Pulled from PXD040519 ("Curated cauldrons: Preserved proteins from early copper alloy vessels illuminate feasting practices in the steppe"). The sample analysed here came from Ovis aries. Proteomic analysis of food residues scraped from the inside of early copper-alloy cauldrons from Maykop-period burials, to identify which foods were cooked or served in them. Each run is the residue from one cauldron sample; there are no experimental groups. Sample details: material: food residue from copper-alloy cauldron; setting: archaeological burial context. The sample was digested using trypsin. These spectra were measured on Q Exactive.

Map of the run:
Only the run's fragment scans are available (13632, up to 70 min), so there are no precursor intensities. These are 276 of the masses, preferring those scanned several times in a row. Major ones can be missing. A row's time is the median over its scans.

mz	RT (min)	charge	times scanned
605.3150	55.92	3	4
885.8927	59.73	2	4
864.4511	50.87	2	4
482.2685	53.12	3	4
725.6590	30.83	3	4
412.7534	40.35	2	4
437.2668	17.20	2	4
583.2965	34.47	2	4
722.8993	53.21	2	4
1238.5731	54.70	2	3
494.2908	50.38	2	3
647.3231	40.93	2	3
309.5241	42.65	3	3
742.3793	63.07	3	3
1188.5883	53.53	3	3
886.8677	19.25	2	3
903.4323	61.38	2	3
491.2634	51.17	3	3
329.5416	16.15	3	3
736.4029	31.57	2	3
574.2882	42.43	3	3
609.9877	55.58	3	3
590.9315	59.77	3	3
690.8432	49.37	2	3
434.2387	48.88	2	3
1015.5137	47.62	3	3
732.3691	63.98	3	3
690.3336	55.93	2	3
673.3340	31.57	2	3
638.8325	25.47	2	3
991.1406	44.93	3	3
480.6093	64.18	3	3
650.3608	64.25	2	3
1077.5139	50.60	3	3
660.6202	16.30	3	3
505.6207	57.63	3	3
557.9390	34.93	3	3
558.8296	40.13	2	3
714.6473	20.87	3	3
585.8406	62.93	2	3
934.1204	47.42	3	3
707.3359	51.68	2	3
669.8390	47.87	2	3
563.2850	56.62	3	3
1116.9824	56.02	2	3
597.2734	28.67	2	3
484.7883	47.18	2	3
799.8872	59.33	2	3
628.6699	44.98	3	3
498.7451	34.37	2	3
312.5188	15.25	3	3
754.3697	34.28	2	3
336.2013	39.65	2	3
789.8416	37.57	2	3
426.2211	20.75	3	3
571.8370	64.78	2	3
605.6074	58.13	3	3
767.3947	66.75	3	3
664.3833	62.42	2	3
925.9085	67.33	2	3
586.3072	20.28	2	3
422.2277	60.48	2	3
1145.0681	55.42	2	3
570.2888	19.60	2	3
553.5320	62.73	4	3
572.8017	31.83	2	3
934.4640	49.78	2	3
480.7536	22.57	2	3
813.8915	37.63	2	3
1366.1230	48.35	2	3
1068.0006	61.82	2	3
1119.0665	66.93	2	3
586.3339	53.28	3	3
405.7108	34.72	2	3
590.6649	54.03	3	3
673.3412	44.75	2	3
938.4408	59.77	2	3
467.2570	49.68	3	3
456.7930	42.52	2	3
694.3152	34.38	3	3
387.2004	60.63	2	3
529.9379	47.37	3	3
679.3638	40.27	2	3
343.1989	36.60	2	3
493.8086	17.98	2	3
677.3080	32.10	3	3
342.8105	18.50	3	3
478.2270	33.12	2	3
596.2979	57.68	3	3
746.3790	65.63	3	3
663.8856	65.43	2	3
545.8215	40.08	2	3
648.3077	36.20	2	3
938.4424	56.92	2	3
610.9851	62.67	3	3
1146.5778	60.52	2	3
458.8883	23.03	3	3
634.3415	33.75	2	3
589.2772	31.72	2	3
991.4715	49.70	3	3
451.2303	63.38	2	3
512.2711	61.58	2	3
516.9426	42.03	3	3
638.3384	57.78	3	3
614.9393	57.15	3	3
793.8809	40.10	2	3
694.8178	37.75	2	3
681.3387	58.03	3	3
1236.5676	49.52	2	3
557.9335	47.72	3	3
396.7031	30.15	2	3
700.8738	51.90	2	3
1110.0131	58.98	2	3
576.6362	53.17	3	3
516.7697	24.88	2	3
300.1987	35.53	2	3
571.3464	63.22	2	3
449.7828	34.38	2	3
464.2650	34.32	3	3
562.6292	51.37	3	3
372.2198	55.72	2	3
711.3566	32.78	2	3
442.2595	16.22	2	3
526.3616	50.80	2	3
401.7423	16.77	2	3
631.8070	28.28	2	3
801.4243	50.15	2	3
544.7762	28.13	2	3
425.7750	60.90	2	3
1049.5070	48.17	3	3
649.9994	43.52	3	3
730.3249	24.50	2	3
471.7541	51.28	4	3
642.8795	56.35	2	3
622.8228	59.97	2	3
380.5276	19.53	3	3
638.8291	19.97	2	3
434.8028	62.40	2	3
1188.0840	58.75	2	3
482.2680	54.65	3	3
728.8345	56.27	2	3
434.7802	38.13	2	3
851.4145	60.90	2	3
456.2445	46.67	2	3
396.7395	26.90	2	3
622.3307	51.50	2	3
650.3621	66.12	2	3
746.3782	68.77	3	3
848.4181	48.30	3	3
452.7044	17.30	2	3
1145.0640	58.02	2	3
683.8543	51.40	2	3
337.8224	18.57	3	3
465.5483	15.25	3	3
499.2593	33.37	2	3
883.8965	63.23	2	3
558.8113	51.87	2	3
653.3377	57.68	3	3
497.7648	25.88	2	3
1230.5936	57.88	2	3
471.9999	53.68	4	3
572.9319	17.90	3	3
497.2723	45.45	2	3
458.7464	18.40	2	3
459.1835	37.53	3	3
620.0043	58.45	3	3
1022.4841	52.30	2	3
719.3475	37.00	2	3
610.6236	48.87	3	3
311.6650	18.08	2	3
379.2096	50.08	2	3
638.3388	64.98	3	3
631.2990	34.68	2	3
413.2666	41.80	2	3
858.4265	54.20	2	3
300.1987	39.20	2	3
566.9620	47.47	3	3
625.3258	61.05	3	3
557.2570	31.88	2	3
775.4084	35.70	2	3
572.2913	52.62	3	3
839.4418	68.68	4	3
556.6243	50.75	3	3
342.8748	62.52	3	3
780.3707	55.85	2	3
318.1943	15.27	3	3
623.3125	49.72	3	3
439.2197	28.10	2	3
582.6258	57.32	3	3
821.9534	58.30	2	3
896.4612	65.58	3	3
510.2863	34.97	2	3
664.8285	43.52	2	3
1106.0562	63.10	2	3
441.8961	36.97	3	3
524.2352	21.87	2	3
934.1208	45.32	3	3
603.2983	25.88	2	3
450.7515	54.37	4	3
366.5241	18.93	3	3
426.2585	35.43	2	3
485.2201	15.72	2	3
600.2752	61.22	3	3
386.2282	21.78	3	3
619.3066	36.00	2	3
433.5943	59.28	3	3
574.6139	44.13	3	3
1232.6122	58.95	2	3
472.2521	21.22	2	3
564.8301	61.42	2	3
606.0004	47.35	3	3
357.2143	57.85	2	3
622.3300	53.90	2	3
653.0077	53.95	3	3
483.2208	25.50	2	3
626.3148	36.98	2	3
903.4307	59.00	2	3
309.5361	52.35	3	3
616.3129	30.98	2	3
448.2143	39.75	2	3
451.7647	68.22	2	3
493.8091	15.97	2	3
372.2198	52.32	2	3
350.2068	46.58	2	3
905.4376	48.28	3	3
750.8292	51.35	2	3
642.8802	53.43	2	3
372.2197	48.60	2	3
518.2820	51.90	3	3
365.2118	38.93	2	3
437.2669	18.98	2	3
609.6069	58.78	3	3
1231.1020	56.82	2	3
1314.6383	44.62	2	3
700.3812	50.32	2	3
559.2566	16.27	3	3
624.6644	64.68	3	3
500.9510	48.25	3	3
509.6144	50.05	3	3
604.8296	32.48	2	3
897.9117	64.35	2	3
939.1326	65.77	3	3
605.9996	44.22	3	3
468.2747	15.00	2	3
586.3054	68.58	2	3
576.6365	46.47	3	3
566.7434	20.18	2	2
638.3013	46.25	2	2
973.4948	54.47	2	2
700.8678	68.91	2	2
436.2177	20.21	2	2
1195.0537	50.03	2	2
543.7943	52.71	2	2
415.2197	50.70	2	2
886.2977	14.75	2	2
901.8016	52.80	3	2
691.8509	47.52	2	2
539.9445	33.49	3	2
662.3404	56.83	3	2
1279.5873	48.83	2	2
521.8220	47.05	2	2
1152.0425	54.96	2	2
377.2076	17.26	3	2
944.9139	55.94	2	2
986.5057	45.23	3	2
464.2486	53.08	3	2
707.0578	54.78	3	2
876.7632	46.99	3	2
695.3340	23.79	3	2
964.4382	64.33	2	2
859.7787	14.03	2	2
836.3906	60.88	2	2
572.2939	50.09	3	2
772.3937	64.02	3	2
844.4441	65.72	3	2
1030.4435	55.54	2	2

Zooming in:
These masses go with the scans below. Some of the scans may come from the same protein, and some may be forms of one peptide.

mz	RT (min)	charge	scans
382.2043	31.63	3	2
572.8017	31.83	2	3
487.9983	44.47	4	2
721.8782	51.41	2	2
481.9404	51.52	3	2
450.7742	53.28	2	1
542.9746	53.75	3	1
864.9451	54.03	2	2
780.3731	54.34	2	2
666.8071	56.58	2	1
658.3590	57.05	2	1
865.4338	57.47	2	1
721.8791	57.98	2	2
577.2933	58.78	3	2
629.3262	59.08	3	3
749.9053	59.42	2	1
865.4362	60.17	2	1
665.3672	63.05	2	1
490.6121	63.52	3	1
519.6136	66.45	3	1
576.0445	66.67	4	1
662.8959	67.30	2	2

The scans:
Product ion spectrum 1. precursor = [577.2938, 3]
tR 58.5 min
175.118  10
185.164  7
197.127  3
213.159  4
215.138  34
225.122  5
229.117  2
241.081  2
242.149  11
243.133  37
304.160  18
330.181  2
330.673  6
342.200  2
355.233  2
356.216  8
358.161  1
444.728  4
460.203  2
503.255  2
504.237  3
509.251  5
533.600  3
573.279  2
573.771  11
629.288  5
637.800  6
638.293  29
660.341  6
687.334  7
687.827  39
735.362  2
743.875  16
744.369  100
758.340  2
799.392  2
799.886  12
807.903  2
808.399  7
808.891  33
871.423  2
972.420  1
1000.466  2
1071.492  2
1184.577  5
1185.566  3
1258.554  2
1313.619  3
Rank 1: IQ[Deamidated]LVEEELDRAQ[Deamidated]ER
Confidence in the match: 0.70
Other contenders: IQLVEEELDRAQ[Deamidated]ER selected as M+1 - 0.25
The extra dalton could be deamidation or an isotope peak.
Source protein: Tropomyosin alpha-4 chain (JEQ12_009056, A0A6P3E0T4)
Ions assigned (best match): 744.37 -> y12++, 687.83 -> y11++, 243.13 -> b2, 215.14 -> a2, 808.89 -> y13++, 638.29 -> y10++, 304.16 -> y2, 799.89 -> y13-H2O++, 573.77 -> y9++, 175.12 -> y1, 356.22 -> b3, 185.16 -> LV-CO internal, 330.67 -> y5++, 660.34 -> y5, 629.29 -> y10-H2O++, 225.12 -> b2-H2O, 509.25 -> y8++, 444.73 -> y7++, 213.16 -> LV internal, 504.24 -> y4, 758.34 -> y6-NH3, 1258.55 -> y10-NH3, 229.12 -> VE internal, 871.42 -> y7-NH3, 735.36 -> y12-H2O++, 342.20 -> Q[Deamidated]LV internal, 1000.47 -> y8-NH3, 358.16 -> VEE internal

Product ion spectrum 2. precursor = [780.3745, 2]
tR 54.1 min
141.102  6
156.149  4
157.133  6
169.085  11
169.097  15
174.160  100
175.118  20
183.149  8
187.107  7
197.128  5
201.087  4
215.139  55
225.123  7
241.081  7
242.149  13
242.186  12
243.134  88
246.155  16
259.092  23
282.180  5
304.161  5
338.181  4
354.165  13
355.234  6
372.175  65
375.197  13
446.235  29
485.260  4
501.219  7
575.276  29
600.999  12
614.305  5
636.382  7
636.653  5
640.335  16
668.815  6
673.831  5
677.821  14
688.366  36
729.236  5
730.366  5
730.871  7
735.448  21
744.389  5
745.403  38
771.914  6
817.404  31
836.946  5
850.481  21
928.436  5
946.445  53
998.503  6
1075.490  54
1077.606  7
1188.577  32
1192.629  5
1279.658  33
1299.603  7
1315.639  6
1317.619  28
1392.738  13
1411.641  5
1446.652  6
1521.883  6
Rank 1: IEELEEEIEAERA
Confidence in the match: 0.99
Source protein: Uncharacterized protein (MYH1, A0AC11C1S8)
Ions assigned: 243.13 -> b2, 372.18 -> b3, 215.14 -> a2, 1075.49 -> y9, 946.45 -> y8, 688.37 -> y6, 1188.58 -> y10, 817.40 -> y7, 575.28 -> y5, 446.24 -> y4, 1317.62 -> y11, 259.09 -> EE internal, 246.16 -> y2, 375.20 -> y3, 354.17 -> b3-H2O, 241.08 -> EE-H2O internal, 225.12 -> b2-H2O, 1299.60 -> y11-H2O, 501.22 -> EELE internal, 1446.65 -> y12, 928.44 -> y8-H2O, 614.31 -> b5, 485.26 -> b4, 201.09 -> EA internal

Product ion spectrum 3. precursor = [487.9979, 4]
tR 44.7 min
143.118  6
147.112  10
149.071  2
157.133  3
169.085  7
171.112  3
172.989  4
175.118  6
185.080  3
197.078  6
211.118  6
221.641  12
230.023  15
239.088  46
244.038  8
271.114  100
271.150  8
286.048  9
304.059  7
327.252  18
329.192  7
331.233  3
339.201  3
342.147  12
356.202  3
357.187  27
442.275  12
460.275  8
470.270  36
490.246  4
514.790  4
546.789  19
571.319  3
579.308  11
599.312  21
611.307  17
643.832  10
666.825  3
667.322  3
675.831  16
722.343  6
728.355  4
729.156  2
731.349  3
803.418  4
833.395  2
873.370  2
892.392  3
Rank 1: ARQ[Deamidated]LEEELRTM[Oxidation]DQ[Deamidated]ALK
Confidence in the match: 0.95
Source protein: Tropomyosin alpha-4 chain (JEQ12_009056, A0A6P3E0T4)
Ions assigned: 470.27 -> b4, 357.19 -> b3, 599.31 -> b5, 546.79 -> y9++, 611.31 -> y10++, 675.83 -> y11++, 442.28 -> a4, 579.31 -> y10-CH4SO++, 147.11 -> y1, 643.83 -> y11-CH4SO++, 460.28 -> y4, 329.19 -> a3, 211.12 -> b2-NH3, 722.34 -> y6, 490.25 -> y8++, 728.36 -> b6, 514.79 -> y9-CH4SO++, 667.32 -> y11-NH3++, 666.83 -> y11-H2O++, 331.23 -> y3, 571.32 -> a5, 731.35 -> y12-H2O++

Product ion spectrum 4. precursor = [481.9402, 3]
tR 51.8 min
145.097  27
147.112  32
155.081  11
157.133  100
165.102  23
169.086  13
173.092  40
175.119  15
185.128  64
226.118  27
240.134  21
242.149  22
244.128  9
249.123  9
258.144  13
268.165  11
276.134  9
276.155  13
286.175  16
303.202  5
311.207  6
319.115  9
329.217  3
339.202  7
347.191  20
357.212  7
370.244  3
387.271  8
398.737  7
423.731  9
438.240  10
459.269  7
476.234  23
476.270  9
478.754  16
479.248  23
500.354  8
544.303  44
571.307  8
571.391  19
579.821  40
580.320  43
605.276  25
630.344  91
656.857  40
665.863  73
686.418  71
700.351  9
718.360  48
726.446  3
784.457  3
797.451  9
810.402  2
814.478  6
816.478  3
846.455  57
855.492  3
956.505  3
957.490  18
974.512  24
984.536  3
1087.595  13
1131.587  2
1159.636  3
Rank 1: LATALQKLEEAEK
Confidence in the match: 0.99
Source protein: Tropomyosin alpha-4 chain (JEQ12_009056, A0A6P3E0T4)
Ions assigned: 157.13 -> a2, 630.34 -> y11++, 665.86 -> y12++, 185.13 -> b2, 846.46 -> y7, 718.36 -> y6, 544.30 -> y9++, 580.32 -> y10++ isotope, 656.86 -> y12-H2O++, 173.09 -> AT internal, 579.82 -> y10++, 147.11 -> y1, 226.12 -> ATA-H2O internal, 145.10 -> AT-CO internal, 605.28 -> y5, 974.51 -> y8, 479.25 -> y8-NH3++, 476.23 -> y4, 242.15 -> LQ internal, 347.19 -> y3, 957.49 -> y8-NH3, 286.18 -> b3, 478.75 -> y8-H2O++, 1087.60 -> y9, 258.14 -> y2-H2O, 276.16 -> y2, 155.08 -> AT-H2O internal, 268.17 -> b3-H2O, 423.73 -> y7++, 700.35 -> y6-H2O, 244.13 -> ATA internal, 571.31 -> y10-NH3++, 357.21 -> b4, 339.20 -> b4-H2O, 370.24 -> LQK internal, 329.22 -> a4, 956.51 -> y8-H2O, 726.45 -> b7

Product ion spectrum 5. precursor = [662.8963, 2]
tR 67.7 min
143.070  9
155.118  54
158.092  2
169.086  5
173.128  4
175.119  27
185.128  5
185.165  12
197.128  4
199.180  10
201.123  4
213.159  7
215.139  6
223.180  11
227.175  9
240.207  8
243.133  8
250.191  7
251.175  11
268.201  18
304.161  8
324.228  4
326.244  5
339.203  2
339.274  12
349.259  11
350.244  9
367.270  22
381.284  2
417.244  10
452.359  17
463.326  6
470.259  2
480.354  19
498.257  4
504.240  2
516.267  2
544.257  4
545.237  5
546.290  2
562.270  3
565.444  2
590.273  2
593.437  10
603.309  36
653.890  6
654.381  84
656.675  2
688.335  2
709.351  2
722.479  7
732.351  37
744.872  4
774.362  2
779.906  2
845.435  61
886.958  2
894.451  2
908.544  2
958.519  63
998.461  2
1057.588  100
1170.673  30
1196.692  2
Rank 1: [Delta:H(2)C(2)]-KLVILEGELER
Confidence in the match: 0.90
Source protein: Tropomyosin alpha-4 chain (JEQ12_009056, A0A6P3E0T4)
Ions assigned: 1057.59 -> y9, 654.38 -> precursor-NH3++, 958.52 -> y8, 845.44 -> y7, 155.12 -> b1, 732.35 -> y6, 603.31 -> y5, 1170.67 -> y10, 175.12 -> y1, 367.27 -> b3, 480.35 -> b4, 268.20 -> b2, 452.36 -> a4, 185.17 -> LV-CO internal, 339.27 -> a3, 251.18 -> b2-NH3, 349.26 -> b3-H2O, 199.18 -> IL-CO internal, 593.44 -> b5, 417.24 -> y3, 227.18 -> IL internal, 350.24 -> b3-NH3, 243.13 -> LE internal, 304.16 -> y2, 240.21 -> a2, 722.48 -> b6, 250.19 -> b2-H2O, 213.16 -> LV internal, 463.33 -> b4-NH3, 653.89 -> precursor-H2O++, 215.14 -> LE-CO internal, 326.24 -> LVI internal, 158.09 -> y1-NH3, 565.44 -> a5, 908.54 -> b8, 546.29 -> y4

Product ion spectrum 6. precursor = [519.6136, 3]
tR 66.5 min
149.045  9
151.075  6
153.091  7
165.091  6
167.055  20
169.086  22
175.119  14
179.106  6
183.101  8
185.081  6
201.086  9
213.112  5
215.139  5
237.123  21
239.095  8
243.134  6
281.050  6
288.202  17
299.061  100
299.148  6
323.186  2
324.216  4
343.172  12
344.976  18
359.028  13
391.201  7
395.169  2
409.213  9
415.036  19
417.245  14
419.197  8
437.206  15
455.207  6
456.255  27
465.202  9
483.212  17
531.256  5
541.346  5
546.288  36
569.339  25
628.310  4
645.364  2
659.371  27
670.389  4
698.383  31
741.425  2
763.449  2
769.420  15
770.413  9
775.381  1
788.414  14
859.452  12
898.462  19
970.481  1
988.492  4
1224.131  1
Rank 1: RAN[Deamidated]LLQ[Deamidated]AEIEELR
Confidence in the match: 0.98
Source protein: Uncharacterized protein (MYH1, A0AC11C1S8)
Ions assigned: 546.29 -> y4, 698.38 -> b6, 456.26 -> b4, 659.37 -> y5, 569.34 -> b5, 898.46 -> b8, 288.20 -> y2, 769.42 -> b7, 417.25 -> y3, 175.12 -> y1, 788.41 -> y6, 343.17 -> b3, 859.45 -> y7, 201.09 -> Q[Deamidated]A internal, 243.13 -> LQ[Deamidated] internal, 215.14 -> LQ[Deamidated]-CO internal, 541.35 -> a5, 988.49 -> y8, 670.39 -> a6, 741.43 -> a7, 970.48 -> y8-H2O

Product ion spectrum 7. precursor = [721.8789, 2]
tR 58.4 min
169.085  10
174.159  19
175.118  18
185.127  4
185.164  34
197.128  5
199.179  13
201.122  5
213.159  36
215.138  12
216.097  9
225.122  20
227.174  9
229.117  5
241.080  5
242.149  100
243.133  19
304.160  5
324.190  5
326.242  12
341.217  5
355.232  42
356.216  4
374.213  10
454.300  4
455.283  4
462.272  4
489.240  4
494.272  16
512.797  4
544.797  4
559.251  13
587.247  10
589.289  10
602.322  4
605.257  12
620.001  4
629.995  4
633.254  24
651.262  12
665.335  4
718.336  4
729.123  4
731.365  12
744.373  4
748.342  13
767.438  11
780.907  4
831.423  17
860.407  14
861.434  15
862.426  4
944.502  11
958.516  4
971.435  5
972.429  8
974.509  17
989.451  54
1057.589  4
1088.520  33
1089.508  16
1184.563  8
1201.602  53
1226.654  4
Rank 1: IQLVEEELDRAQ
Confidence in the match: 0.99
Source protein: Tropomyosin alpha-4 chain (JEQ12_009056, A0A6P3E0T4)
Ions assigned: 242.15 -> b2, 989.45 -> y8, 1201.60 -> y10, 355.23 -> b3, 213.16 -> LV internal, 185.16 -> LV-CO internal, 1088.52 -> y9, 225.12 -> b2-NH3, 243.13 -> EL internal, 860.41 -> y7, 731.37 -> y6, 215.14 -> EL-CO internal, 374.21 -> y3, 1184.56 -> y10-NH3, 972.43 -> y8-NH3, 971.44 -> y8-H2O, 229.12 -> VE internal, 341.22 -> QLV internal, 201.12 -> VE-CO internal, 489.24 -> y4, 602.32 -> y5, 454.30 -> b4, 665.34 -> y11++

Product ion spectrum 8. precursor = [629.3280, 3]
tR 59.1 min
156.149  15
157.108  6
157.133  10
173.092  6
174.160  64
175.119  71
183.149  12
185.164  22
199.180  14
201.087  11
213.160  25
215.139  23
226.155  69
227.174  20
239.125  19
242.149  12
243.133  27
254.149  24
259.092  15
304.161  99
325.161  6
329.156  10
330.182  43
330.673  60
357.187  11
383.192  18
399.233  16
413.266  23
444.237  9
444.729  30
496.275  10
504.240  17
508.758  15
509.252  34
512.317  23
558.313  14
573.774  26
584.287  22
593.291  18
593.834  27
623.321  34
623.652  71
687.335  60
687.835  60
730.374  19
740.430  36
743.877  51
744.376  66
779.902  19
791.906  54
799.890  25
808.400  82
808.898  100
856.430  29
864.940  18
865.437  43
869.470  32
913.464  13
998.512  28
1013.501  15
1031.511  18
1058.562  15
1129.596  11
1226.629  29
Rank 1: RIQ[Deamidated]LVEEELDRAQ[Deamidated]ER
Confidence in the match: 0.95
Source protein: Tropomyosin alpha-4 chain (JEQ12_009056, A0A6P3E0T4)
Ions assigned: 808.90 -> y13++, 304.16 -> y2, 175.12 -> y1, 623.65 -> precursor-NH3+++, 744.38 -> y12++, 330.67 -> y5++, 687.84 -> y11++, 791.91 -> b13++, 865.44 -> y14++, 740.43 -> b6, 509.25 -> y8++, 623.32 -> precursor-H2O+++, 869.47 -> b7, 444.73 -> y7++, 856.43 -> b14++, 1226.63 -> b10, 998.51 -> b8, 243.13 -> IQ[Deamidated] internal, 573.77 -> y9++, 799.89 -> y13-H2O++, 213.16 -> LV internal, 512.32 -> b4, 215.14 -> IQ[Deamidated]-CO internal, 185.16 -> LV-CO internal, 504.24 -> y4, 399.23 -> b3, 259.09 -> EE internal, 357.19 -> RAQ[Deamidated] internal, 201.09 -> AQ[Deamidated] internal, 173.09 -> AQ[Deamidated]-CO internal, 157.11 -> y1-H2O

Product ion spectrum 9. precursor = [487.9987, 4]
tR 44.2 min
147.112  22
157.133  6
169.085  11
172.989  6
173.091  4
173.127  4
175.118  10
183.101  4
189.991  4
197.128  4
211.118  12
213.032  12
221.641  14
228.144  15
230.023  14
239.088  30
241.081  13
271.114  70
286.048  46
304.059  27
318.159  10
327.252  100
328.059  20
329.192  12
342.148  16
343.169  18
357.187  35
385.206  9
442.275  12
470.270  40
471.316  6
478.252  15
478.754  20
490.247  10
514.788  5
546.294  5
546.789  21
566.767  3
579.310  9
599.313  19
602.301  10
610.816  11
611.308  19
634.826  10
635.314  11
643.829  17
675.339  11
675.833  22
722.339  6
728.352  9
Same precursor as scan 3. Recurring here: that scan's b5, b6, y1, y6, y8++, y9++, y10++ and y11++.
Rank 1: ARQ[Deamidated]LEEELRTM[Oxidation]DQ[Deamidated]ALK
Confidence in the match: 0.90
Other contenders: ARQ[Deamidated]LEEELRTM[Oxidation]DQALK selected as M+1 - 0.10
The extra dalton could be deamidation or an isotope peak.
Source protein: Tropomyosin alpha-4 chain (JEQ12_009056, A0A6P3E0T4)
Ions assigned (best match): 470.27 -> b4, 357.19 -> b3, 675.83 -> y11++, 147.11 -> y1, 546.79 -> y9++, 599.31 -> b5, 611.31 -> y10++, 643.83 -> y11-CH4SO++, 228.14 -> b2, 329.19 -> a3, 442.28 -> a4, 211.12 -> b2-NH3, 490.25 -> y8++, 602.30 -> y10-H2O++, 579.31 -> y10-CH4SO++, 728.35 -> b6, 722.34 -> y6, 514.79 -> y9-CH4SO++

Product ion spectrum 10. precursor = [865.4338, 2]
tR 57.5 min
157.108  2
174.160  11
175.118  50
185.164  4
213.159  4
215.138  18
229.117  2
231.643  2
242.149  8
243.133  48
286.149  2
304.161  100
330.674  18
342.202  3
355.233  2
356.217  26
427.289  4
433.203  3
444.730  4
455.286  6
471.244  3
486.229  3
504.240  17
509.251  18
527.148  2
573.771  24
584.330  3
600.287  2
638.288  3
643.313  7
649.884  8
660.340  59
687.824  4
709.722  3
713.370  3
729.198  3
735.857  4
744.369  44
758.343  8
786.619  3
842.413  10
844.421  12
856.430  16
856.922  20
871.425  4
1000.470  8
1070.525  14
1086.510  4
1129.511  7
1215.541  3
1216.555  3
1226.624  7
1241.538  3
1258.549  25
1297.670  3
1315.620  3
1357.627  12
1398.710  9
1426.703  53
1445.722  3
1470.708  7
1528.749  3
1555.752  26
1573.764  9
Against scan 8, the neutral mass is about 156.11 Da lighter. Shared peaks include scan 8's y1, y2, y4, y7++, y8++, y9++, y11++ and y12++. Shifted by that mass: that scan's b4 to 356.22 (b3 here), b6 to 584.33 (b5 here), b7 to 713.37 (b6 here), b8 to 842.41 (b7 here), b10 to 1070.53 (b9 here).
Rank 1: IQ[Deamidated]LVEEELDRAQ[Deamidated]ER
Confidence in the match: 0.98
Source protein: Tropomyosin alpha-4 chain (JEQ12_009056, A0A6P3E0T4)
Ions assigned: 304.16 -> y2, 660.34 -> y5, 1426.70 -> b12, 175.12 -> y1, 243.13 -> b2, 744.37 -> y12++, 356.22 -> b3, 1555.75 -> b13, 1258.55 -> y10-NH3, 573.77 -> y9++, 856.92 -> precursor-NH3++, 215.14 -> a2, 509.25 -> y8++, 504.24 -> y4, 856.43 -> precursor-H2O++, 1070.53 -> b9, 1357.63 -> y11-NH3, 842.41 -> b7, 1398.71 -> a12, 758.34 -> y6-NH3, 1000.47 -> y8-NH3, 1129.51 -> y9-NH3, 1226.62 -> b10, 643.31 -> y5-NH3, 1470.71 -> y12-NH3, 455.29 -> b4, 185.16 -> LV-CO internal, 687.82 -> y11++, 735.86 -> y12-NH3++, 871.43 -> y7-NH3, 213.16 -> LV internal, 444.73 -> y7++, 427.29 -> a4, 471.24 -> Q[Deamidated]LVE internal, 713.37 -> b6, 584.33 -> b5, 638.29 -> y10++, 486.23 -> y4-H2O, 1297.67 -> b11, 342.20 -> Q[Deamidated]LV internal, 433.20 -> y3, 286.15 -> y2-H2O, 229.12 -> VE internal, 157.11 -> y1-H2O

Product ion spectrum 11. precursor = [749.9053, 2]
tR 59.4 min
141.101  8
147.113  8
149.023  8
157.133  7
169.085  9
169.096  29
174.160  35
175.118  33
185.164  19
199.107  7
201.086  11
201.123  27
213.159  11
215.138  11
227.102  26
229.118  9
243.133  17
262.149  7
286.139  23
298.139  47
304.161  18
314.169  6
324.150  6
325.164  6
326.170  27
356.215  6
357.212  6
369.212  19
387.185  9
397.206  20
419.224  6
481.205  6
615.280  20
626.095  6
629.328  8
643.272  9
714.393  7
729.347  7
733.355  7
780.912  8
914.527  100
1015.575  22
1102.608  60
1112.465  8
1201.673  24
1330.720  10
Rank 1: APQ[Deamidated]VSTPTLVEISR
Confidence in the match: 0.90
Source protein: Albumin (ALB, P14639)
Ions assigned: 914.53 -> y8, 1102.61 -> y10, 298.14 -> b3, 175.12 -> y1, 169.10 -> b2, 201.12 -> IS internal, 326.17 -> PQ[Deamidated]V internal, 227.10 -> PQ[Deamidated] internal, 1201.67 -> y11, 286.14 -> STP internal, 1015.58 -> y9, 397.21 -> b4, 369.21 -> a4, 185.16 -> LV-CO internal, 243.13 -> EI internal, 215.14 -> TL internal, 213.16 -> LV internal, 1330.72 -> y12, 387.19 -> STPT internal, 229.12 -> Q[Deamidated]V internal, 141.10 -> a2, 714.39 -> y13++, 199.11 -> TP internal, 262.15 -> y2

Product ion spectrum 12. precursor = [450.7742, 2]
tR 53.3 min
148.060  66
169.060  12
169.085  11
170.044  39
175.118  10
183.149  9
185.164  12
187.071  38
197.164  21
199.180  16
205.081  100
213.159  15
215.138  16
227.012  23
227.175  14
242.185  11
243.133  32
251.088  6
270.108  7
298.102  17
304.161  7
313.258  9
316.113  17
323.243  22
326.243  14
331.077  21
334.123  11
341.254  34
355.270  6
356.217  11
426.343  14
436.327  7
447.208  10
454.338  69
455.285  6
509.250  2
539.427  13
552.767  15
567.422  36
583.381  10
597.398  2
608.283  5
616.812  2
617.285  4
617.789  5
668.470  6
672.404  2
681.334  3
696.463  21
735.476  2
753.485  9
Rank 1: KLVILEGE
Confidence in the match: 0.99
Source protein: Tropomyosin alpha-4 chain (JEQ12_009056, A0A6P3E0T4)
Ions assigned: 205.08 -> y2, 454.34 -> b4, 148.06 -> y1, 187.07 -> y2-H2O, 567.42 -> b5, 341.25 -> b3, 243.13 -> LE internal, 323.24 -> b3-H2O, 696.46 -> b6, 316.11 -> y3-H2O, 199.18 -> IL-CO internal, 215.14 -> LE-CO internal, 213.16 -> LV internal, 426.34 -> a4, 227.18 -> IL internal, 326.24 -> LVI internal, 539.43 -> a5, 185.16 -> LV-CO internal, 334.12 -> y3, 356.22 -> ILE internal, 242.19 -> b2, 447.21 -> y4, 753.49 -> b7, 313.26 -> a3, 436.33 -> b4-H2O, 455.29 -> VILE internal, 668.47 -> a6, 735.48 -> b7-H2O

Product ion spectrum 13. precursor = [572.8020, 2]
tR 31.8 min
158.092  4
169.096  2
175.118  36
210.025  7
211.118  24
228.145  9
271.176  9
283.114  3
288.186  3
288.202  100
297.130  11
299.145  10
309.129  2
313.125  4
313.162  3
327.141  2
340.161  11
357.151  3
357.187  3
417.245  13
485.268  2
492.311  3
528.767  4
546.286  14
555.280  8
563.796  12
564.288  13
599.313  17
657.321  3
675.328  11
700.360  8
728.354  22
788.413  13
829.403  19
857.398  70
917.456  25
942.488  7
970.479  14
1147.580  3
Relative to scan 3, the neutral mass is about 804.37 Da lighter. Shared peaks include that scan's b3, b5 and b6.
Rank 1: ARQ[Deamidated]LEEELR
Confidence in the match: 0.99
Source protein: Tropomyosin alpha-4 chain (JEQ12_009056, A0A6P3E0T4)
Ions assigned: 288.20 -> y2, 857.40 -> b7, 175.12 -> y1, 917.46 -> y7, 211.12 -> b2-NH3, 728.35 -> b6, 829.40 -> a7, 599.31 -> b5, 970.48 -> b8, 546.29 -> y4, 788.41 -> y6, 564.29 -> precursor-NH3++, 417.25 -> y3, 563.80 -> precursor-H2O++, 340.16 -> b3-NH3, 675.33 -> y5, 271.18 -> y2-NH3, 228.15 -> b2, 700.36 -> a6, 942.49 -> a8, 158.09 -> y1-NH3, 528.77 -> y8-NH3++, 657.32 -> y5-H2O, 357.19 -> b3

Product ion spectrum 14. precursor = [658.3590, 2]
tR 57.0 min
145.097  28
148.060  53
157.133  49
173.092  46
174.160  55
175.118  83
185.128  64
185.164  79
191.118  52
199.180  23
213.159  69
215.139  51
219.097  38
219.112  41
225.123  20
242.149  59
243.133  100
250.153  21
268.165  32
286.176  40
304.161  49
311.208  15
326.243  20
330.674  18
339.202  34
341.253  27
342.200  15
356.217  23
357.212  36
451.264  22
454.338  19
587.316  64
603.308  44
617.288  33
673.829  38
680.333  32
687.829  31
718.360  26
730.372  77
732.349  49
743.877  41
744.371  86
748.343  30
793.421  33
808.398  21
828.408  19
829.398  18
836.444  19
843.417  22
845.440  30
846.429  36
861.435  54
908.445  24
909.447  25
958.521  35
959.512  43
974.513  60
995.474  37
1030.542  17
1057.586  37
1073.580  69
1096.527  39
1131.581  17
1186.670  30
Against scan 4, the neutral mass is about 128.10 Da lighter. Shared peaks include scan 4's b2, b3 and b4. Moved by the same mass: that scan's y2 to 148.06 (y1 here), y3 to 219.10 (y2 here), y7 to 718.36 (y6 here).
Rank 1: LATALQKLEEAE
Confidence in the match: 0.99
Source protein: Tropomyosin alpha-4 chain (JEQ12_009056, A0A6P3E0T4)
Ions assigned: 185.13 -> b2, 148.06 -> y1, 157.13 -> a2, 286.18 -> b3, 219.10 -> y2, 357.21 -> b4, 339.20 -> b4-H2O, 268.17 -> b3-H2O, 718.36 -> y6, 828.41 -> y7-H2O, 829.40 -> y7-NH3, 1131.58 -> y10, 1030.54 -> y9

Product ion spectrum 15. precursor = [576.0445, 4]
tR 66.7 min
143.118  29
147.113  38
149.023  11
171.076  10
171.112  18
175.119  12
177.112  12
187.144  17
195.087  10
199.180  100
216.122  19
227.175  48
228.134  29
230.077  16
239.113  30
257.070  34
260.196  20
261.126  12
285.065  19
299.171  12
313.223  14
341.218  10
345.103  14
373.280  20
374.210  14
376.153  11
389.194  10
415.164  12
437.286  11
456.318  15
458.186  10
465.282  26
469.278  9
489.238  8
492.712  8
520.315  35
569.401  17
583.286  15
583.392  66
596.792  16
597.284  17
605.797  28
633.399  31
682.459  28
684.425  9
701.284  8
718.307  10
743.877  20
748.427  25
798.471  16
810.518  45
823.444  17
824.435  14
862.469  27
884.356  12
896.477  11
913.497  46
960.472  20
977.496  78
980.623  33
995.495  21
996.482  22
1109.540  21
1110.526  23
Rank 1: IITHPNFN[Deamidated]GNTLDNDIM[Oxidation]LIK selected as M+1
Confidence in the match: 0.80
Source protein: Trypsin (P00761, Sus scrofa), a common contaminant, if the peptide is right
Ions assigned: 199.18 -> a2, 977.50 -> y8, 227.18 -> b2, 913.50 -> y8-CH4SO, 147.11 -> y1, 520.32 -> y4, 633.40 -> y5, 239.11 -> TH internal, 605.80 -> b11++, 862.47 -> y7, 465.28 -> b4, 748.43 -> y6, 1109.54 -> b10, 995.50 -> b9, 260.20 -> y2, 960.47 -> y8-NH3, 373.28 -> y3, 187.14 -> y3++, 597.28 -> b11-NH3++, 569.40 -> y5-CH4SO, 823.44 -> b7, 596.79 -> b11-H2O++, 798.47 -> y7-CH4SO, 230.08 -> DN internal, 456.32 -> y4-CH4SO, 374.21 -> IM[Oxidation]L internal, 345.10 -> DND internal, 261.13 -> IM[Oxidation] internal, 376.15 -> DIM[Oxidation] internal, 437.29 -> a4, 458.19 -> LDND internal, 684.43 -> y6-CH4SO, 489.24 -> DIM[Oxidation]L internal

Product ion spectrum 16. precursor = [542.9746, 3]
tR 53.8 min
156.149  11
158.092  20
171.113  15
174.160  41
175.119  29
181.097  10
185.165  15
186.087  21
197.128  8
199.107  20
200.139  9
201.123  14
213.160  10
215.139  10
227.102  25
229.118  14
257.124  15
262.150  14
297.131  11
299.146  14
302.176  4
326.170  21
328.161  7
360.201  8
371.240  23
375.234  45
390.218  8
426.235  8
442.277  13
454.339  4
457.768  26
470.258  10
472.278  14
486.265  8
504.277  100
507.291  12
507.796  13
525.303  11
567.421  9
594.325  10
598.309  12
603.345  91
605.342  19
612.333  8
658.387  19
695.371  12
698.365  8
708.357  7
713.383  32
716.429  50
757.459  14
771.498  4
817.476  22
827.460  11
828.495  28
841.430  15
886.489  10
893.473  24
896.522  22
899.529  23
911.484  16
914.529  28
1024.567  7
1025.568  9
Against scan 11, this peptide measures about 128.11 Da heavier. Recurring here: scan 11's y1, y2 and y8. Moved by the same mass: scan 11's b3 to 426.24 (b4 here), b4 to 525.30 (b5 here).
Rank 1: KAPQ[Deamidated]VSTPTLVEISR
Confidence in the match: 0.95
Source protein: Albumin (ALB, P14639)
Ions assigned: 504.28 -> y4, 603.35 -> y5, 716.43 -> y6, 375.23 -> y3, 713.38 -> b7, 175.12 -> y1, 914.53 -> y8, 457.77 -> y8++, 227.10 -> PQ[Deamidated] internal, 893.47 -> b9-H2O, 817.48 -> y7, 896.52 -> y8-H2O, 326.17 -> PQ[Deamidated]V internal, 158.09 -> y1-NH3, 199.11 -> TP internal, 911.48 -> b9, 185.17 -> LV-CO internal, 171.11 -> TP-CO internal, 201.12 -> IS internal, 262.15 -> y2, 229.12 -> Q[Deamidated]V internal, 507.29 -> b5-H2O, 695.37 -> b7-H2O, 525.30 -> b5, 213.16 -> LV internal, 181.10 -> TP-H2O internal, 594.33 -> b6-H2O, 215.14 -> TL internal, 200.14 -> b2, 1025.57 -> b10 isotope, 486.27 -> y4-H2O, 197.13 -> TL-H2O internal, 612.33 -> b6, 426.24 -> b4, 1024.57 -> b10, 302.18 -> y5++

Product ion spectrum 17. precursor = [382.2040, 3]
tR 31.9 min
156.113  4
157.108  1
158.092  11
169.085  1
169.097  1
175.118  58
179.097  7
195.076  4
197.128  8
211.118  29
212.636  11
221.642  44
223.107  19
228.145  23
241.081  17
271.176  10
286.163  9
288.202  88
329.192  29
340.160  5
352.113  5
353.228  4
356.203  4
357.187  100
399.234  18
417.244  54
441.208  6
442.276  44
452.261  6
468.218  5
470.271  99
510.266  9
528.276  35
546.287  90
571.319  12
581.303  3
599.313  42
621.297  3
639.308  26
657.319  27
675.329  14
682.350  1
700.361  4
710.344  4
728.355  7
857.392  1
The same neutral mass as scan 13, at another charge and at about the same time. The peaks in common include that scan's b5, b6, b7, y1, y2, y3, y4 and y5.
Rank 1: ARQ[Deamidated]LEEELR
Confidence in the match: 0.99
Source protein: Tropomyosin alpha-4 chain (JEQ12_009056, A0A6P3E0T4)
Ions assigned: 357.19 -> b3, 470.27 -> b4, 546.29 -> y4, 288.20 -> y2, 175.12 -> y1, 417.24 -> y3, 442.28 -> a4, 599.31 -> b5, 528.28 -> y4-H2O, 329.19 -> a3, 211.12 -> b2-NH3, 657.32 -> y5-H2O, 228.15 -> b2, 399.23 -> y3-H2O, 675.33 -> y5, 571.32 -> a5, 158.09 -> y1-NH3, 271.18 -> y2-NH3, 728.36 -> b6, 179.10 -> b3++, 452.26 -> b4-H2O, 340.16 -> b3-NH3, 700.36 -> a6, 710.34 -> b6-H2O, 581.30 -> b5-H2O, 157.11 -> y1-H2O, 857.39 -> b7

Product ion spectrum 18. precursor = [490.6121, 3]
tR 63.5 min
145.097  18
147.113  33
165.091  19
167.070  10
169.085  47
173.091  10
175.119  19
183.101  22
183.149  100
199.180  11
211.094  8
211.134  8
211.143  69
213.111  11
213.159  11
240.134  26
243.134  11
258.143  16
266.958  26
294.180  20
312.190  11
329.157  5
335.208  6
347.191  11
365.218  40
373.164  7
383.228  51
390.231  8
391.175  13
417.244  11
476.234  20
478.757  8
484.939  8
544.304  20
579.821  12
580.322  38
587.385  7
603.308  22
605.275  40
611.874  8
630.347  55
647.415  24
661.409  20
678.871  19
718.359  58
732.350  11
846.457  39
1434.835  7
Relative to scan 4, this peptide measures about 26.02 Da heavier. Recurring here: scan 4's y3, y4, y5, y6, y7, y9++, y10++ and y11++. Shifted by that mass: that scan's b2 to 211.14, b3 to 312.19, b4 to 383.23.
Rank 1: [Delta:H(2)C(2)]-LATALQKLEEAEK
Confidence in the match: 0.75
Source protein: Tropomyosin alpha-4 chain (JEQ12_009056, A0A6P3E0T4), if the peptide is right
Ions assigned: 183.15 -> a2, 211.14 -> b2, 718.36 -> y6, 630.35 -> y11++, 383.23 -> b4, 605.28 -> y5, 365.22 -> b4-H2O, 846.46 -> y7, 147.11 -> y1, 294.18 -> b3-H2O, 544.30 -> y9++, 476.23 -> y4, 145.10 -> AT-CO internal, 258.14 -> y2-H2O, 579.82 -> y10++, 243.13 -> LE internal, 347.19 -> y3, 312.19 -> b3, 173.09 -> AT internal, 478.76 -> y8-H2O++, 484.94 -> precursor-NH3+++

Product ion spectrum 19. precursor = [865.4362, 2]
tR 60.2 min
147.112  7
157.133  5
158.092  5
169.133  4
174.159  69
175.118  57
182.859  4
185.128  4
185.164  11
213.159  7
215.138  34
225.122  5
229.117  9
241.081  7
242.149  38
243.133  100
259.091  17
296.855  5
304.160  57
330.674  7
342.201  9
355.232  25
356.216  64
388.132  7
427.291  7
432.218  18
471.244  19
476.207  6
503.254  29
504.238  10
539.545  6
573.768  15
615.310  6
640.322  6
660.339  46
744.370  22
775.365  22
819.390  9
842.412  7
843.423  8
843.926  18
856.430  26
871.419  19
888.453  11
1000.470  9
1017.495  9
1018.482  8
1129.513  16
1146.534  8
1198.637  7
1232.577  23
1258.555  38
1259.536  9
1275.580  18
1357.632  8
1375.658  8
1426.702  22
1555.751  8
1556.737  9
Same precursor as scan 10, but 3 min later. Recurring here: scan 10's b12, b13, y1, y2, y4, y5, y9++ and y12++.
Rank 1: IQ[Deamidated]LVEEELDRAQ[Deamidated]ER
Confidence in the match: 0.98
Source protein: Tropomyosin alpha-4 chain (JEQ12_009056, A0A6P3E0T4)
Ions assigned: 243.13 -> b2, 356.22 -> b3, 304.16 -> y2, 175.12 -> y1, 660.34 -> y5, 1258.56 -> y10-NH3, 215.14 -> a2, 856.43 -> precursor-H2O++, 1426.70 -> b12, 744.37 -> y12++, 775.37 -> y6, 471.24 -> Q[Deamidated]LVE internal, 871.42 -> y7-NH3, 1275.58 -> y10, 259.09 -> EE internal, 1129.51 -> y9-NH3, 573.77 -> y9++, 185.16 -> LV-CO internal, 888.45 -> y7, 504.24 -> y4, 1000.47 -> y8-NH3, 229.12 -> VE internal, 1017.50 -> y8, 342.20 -> Q[Deamidated]LV internal, 1146.53 -> y9, 1555.75 -> b13, 842.41 -> b7, 241.08 -> EE-H2O internal, 213.16 -> LV internal, 388.13 -> EEE internal, 640.32 -> b11-H2O++, 158.09 -> y1-NH3, 225.12 -> b2-H2O

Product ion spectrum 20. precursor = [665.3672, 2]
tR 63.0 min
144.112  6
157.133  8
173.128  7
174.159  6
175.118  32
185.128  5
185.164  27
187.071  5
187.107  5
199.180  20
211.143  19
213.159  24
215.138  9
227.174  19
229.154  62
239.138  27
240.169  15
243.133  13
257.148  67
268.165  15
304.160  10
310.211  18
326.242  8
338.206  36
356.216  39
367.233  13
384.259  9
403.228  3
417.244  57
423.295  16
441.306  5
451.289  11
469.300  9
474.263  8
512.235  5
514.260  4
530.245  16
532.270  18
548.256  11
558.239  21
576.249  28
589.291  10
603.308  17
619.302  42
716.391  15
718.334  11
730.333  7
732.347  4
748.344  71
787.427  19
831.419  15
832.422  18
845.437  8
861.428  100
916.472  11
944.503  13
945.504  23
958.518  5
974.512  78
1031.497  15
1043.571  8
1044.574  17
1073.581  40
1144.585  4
Rank 1: QRKAALEEVER selected as M+1
Confidence in the match: 0.85
Source protein: Plectin (PLEC, A0AC11DDR3)
Ions assigned: 175.12 -> y1, 532.27 -> y4, 1044.57 -> y9, 916.47 -> y8, 304.16 -> y2, 845.44 -> y7, 514.26 -> y4-H2O, 403.23 -> y3

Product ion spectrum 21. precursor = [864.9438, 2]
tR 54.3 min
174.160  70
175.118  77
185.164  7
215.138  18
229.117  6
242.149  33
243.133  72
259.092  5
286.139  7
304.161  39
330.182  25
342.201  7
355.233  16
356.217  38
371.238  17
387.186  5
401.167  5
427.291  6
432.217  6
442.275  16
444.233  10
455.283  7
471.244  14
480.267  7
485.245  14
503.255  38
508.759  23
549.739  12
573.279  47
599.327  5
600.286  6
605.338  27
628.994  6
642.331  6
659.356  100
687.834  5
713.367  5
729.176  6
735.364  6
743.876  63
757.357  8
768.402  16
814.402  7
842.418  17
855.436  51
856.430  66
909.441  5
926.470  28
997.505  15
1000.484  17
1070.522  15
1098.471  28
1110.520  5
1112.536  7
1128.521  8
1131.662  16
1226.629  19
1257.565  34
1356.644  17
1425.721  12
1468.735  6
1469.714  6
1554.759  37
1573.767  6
Relative to scan 10, the neutral mass is about 0.98 Da lighter. Recurring here: that scan's b3, b4, b6, b7, b9, b10, y1 and y2. Moved by the same mass: scan 10's b12 to 1425.72, b13 to 1554.76, y3 to 432.22, y4 to 503.26, y5 to 659.36.
Rank 1: IQ[Deamidated]LVEEELDRAQER
Confidence in the match: 0.98
Source protein: Tropomyosin alpha-4 chain (JEQ12_009056, A0A6P3E0T4)
Ions assigned: 659.36 -> y5, 175.12 -> y1, 243.13 -> b2, 856.43 -> precursor-NH3++, 743.88 -> y12++, 573.28 -> y9++, 304.16 -> y2, 356.22 -> b3, 503.26 -> y4, 1554.76 -> b13, 1257.57 -> y10-NH3, 508.76 -> y8++, 1226.63 -> b10, 215.14 -> a2, 1356.64 -> y11-NH3, 842.42 -> b7, 1070.52 -> b9, 485.25 -> y4-H2O, 471.24 -> Q[Deamidated]LVE internal, 1425.72 -> b12, 444.23 -> y7++, 1128.52 -> y9-NH3, 757.36 -> y6-NH3, 342.20 -> Q[Deamidated]LV internal, 455.28 -> b4, 427.29 -> a4, 432.22 -> y3, 735.36 -> y12-NH3++, 642.33 -> y5-NH3, 229.12 -> VE internal, 1468.74 -> y12-H2O, 1469.71 -> y12-NH3, 259.09 -> EE internal, 713.37 -> b6

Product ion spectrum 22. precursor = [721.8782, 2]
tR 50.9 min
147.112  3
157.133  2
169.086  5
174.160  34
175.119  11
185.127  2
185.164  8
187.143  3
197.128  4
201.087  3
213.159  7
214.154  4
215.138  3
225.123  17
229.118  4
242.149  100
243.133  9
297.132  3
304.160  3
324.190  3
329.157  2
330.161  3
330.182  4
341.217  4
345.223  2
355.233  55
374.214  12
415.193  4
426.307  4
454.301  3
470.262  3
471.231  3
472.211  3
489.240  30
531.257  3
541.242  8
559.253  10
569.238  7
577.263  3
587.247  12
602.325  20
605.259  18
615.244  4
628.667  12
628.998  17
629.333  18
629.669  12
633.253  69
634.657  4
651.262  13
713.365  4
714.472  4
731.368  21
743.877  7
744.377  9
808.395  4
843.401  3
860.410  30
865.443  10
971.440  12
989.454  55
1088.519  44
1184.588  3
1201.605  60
Same precursor as scan 7, but 7 min earlier. The peaks in common include scan 7's y3, y4, y5, y6, y7, y8, y9 and y10.
Rank 1: IQLVEEELDRAQ
Confidence in the match: 0.99
Source protein: Tropomyosin alpha-4 chain (JEQ12_009056, A0A6P3E0T4)
Ions assigned: 242.15 -> b2, 1201.61 -> y10, 989.45 -> y8, 355.23 -> b3, 1088.52 -> y9, 489.24 -> y4, 860.41 -> y7, 731.37 -> y6, 602.33 -> y5, 225.12 -> b2-NH3, 374.21 -> y3, 971.44 -> y8-H2O, 243.13 -> EL internal, 185.16 -> LV-CO internal, 213.16 -> LV internal, 426.31 -> a4, 214.15 -> a2, 341.22 -> QLV internal, 713.37 -> precursor-NH3++, 229.12 -> VE internal, 470.26 -> QLVE internal, 471.23 -> y4-H2O, 472.21 -> y4-NH3, 1184.59 -> y10-NH3, 201.09 -> y2-NH3, 215.14 -> EL-CO internal, 454.30 -> b4

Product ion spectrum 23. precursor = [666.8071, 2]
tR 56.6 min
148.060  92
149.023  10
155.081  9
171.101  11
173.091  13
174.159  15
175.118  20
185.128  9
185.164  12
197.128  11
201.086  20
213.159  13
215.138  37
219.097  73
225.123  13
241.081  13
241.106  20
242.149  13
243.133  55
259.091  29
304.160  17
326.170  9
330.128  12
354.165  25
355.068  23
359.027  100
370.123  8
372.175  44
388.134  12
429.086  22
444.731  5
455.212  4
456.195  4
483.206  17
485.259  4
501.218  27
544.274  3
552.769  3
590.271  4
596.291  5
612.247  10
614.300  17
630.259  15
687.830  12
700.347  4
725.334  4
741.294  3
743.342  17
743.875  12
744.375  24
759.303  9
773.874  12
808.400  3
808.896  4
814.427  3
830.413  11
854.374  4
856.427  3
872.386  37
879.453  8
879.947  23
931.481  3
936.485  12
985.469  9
Rank 1: IEELEEEIEAE
Confidence in the match: 0.50
Other contenders: IEELEEELEAE - 0.50
The sequence fits with Ile and with Leu.
Source protein: Uncharacterized protein (MYH1, A0AC11C1S8)
Ions assigned (best match): 148.06 -> y1, 219.10 -> y2, 243.13 -> b2, 372.18 -> b3, 215.14 -> a2, 872.39 -> b7, 259.09 -> EE internal, 501.22 -> EELE internal, 354.17 -> b3-H2O, 201.09 -> y2-H2O, 614.30 -> b5, 743.34 -> b6, 241.08 -> EE-H2O internal, 225.12 -> b2-H2O, 388.13 -> EEE internal, 330.13 -> y3-H2O, 985.47 -> b8, 370.12 -> EEE-H2O internal, 596.29 -> b5-H2O, 854.37 -> b7-H2O, 725.33 -> b6-H2O, 485.26 -> b4

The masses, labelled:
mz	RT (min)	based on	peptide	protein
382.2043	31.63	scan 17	ARQ[Deamidated]LEEELR	Tropomyosin alpha-4 chain (A0A6P3E0T4)
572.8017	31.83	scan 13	ARQ[Deamidated]LEEELR	Tropomyosin alpha-4 chain (A0A6P3E0T4)
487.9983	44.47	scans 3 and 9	ARQ[Deamidated]LEEELRTM[Oxidation]DQ[Deamidated]ALK	Tropomyosin alpha-4 chain (A0A6P3E0T4)
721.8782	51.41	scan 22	IQLVEEELDRAQ	Tropomyosin alpha-4 chain (A0A6P3E0T4)
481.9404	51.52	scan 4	LATALQKLEEAEK	Tropomyosin alpha-4 chain (A0A6P3E0T4)
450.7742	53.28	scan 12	KLVILEGE	Tropomyosin alpha-4 chain (A0A6P3E0T4)
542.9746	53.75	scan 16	KAPQ[Deamidated]VSTPTLVEISR	ALB
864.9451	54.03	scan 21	IQ[Deamidated]LVEEELDRAQER	Tropomyosin alpha-4 chain (A0A6P3E0T4)
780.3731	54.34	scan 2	IEELEEEIEAERA	MYH1
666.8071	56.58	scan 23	IEELEEEIEAE (I or L uncertain)	MYH1
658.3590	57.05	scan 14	LATALQKLEEAE	Tropomyosin alpha-4 chain (A0A6P3E0T4)
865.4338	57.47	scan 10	IQ[Deamidated]LVEEELDRAQ[Deamidated]ER	Tropomyosin alpha-4 chain (A0A6P3E0T4)
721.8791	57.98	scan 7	IQLVEEELDRAQ	Tropomyosin alpha-4 chain (A0A6P3E0T4)
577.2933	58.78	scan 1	IQ[Deamidated]LVEEELDRAQ[Deamidated]ER (uncertain)	Tropomyosin alpha-4 chain (A0A6P3E0T4)
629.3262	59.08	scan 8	RIQ[Deamidated]LVEEELDRAQ[Deamidated]ER	Tropomyosin alpha-4 chain (A0A6P3E0T4)
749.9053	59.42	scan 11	APQ[Deamidated]VSTPTLVEISR	ALB
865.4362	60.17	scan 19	IQ[Deamidated]LVEEELDRAQ[Deamidated]ER	Tropomyosin alpha-4 chain (A0A6P3E0T4)
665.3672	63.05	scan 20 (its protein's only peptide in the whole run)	QRKAALEEVER selected as M+1	PLEC (rests on one peptide)
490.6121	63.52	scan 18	[Delta:H(2)C(2)]-LATALQKLEEAEK (uncertain)	Tropomyosin alpha-4 chain (A0A6P3E0T4), if the peptide is right
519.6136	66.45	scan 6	RAN[Deamidated]LLQ[Deamidated]AEIEELR	MYH1
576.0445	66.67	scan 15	IITHPNFN[Deamidated]GNTLDNDIM[Oxidation]LIK selected as M+1 (uncertain)	Trypsin (P00761) of Sus scrofa, a contaminant, if the peptide is right
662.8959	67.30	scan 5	[Delta:H(2)C(2)]-KLVILEGELER	Tropomyosin alpha-4 chain (A0A6P3E0T4)

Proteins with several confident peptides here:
- Scans 1, 3, 4, 5, 7, 8, 9, 10, 12, 13, 14, 17, 19, 21 and 22: 9 peptides of Tropomyosin alpha-4 chain (JEQ12_009056, A0A6P3E0T4). These scans cover residues 91-118, 168-178 and 190-205 of its 284 residues. Scan 18 may belong here too.
- Scans 2, 6 and 23: 3 peptides of Uncharacterized protein (MYH1, A0AC11C1S8). These scans cover residues 1119-1131 and 1681-1693 of its 1939 residues.
- Scans 11 and 16: 2 peptides of Albumin (ALB, P14639). These scans cover residues 437-451 of its 607 residues.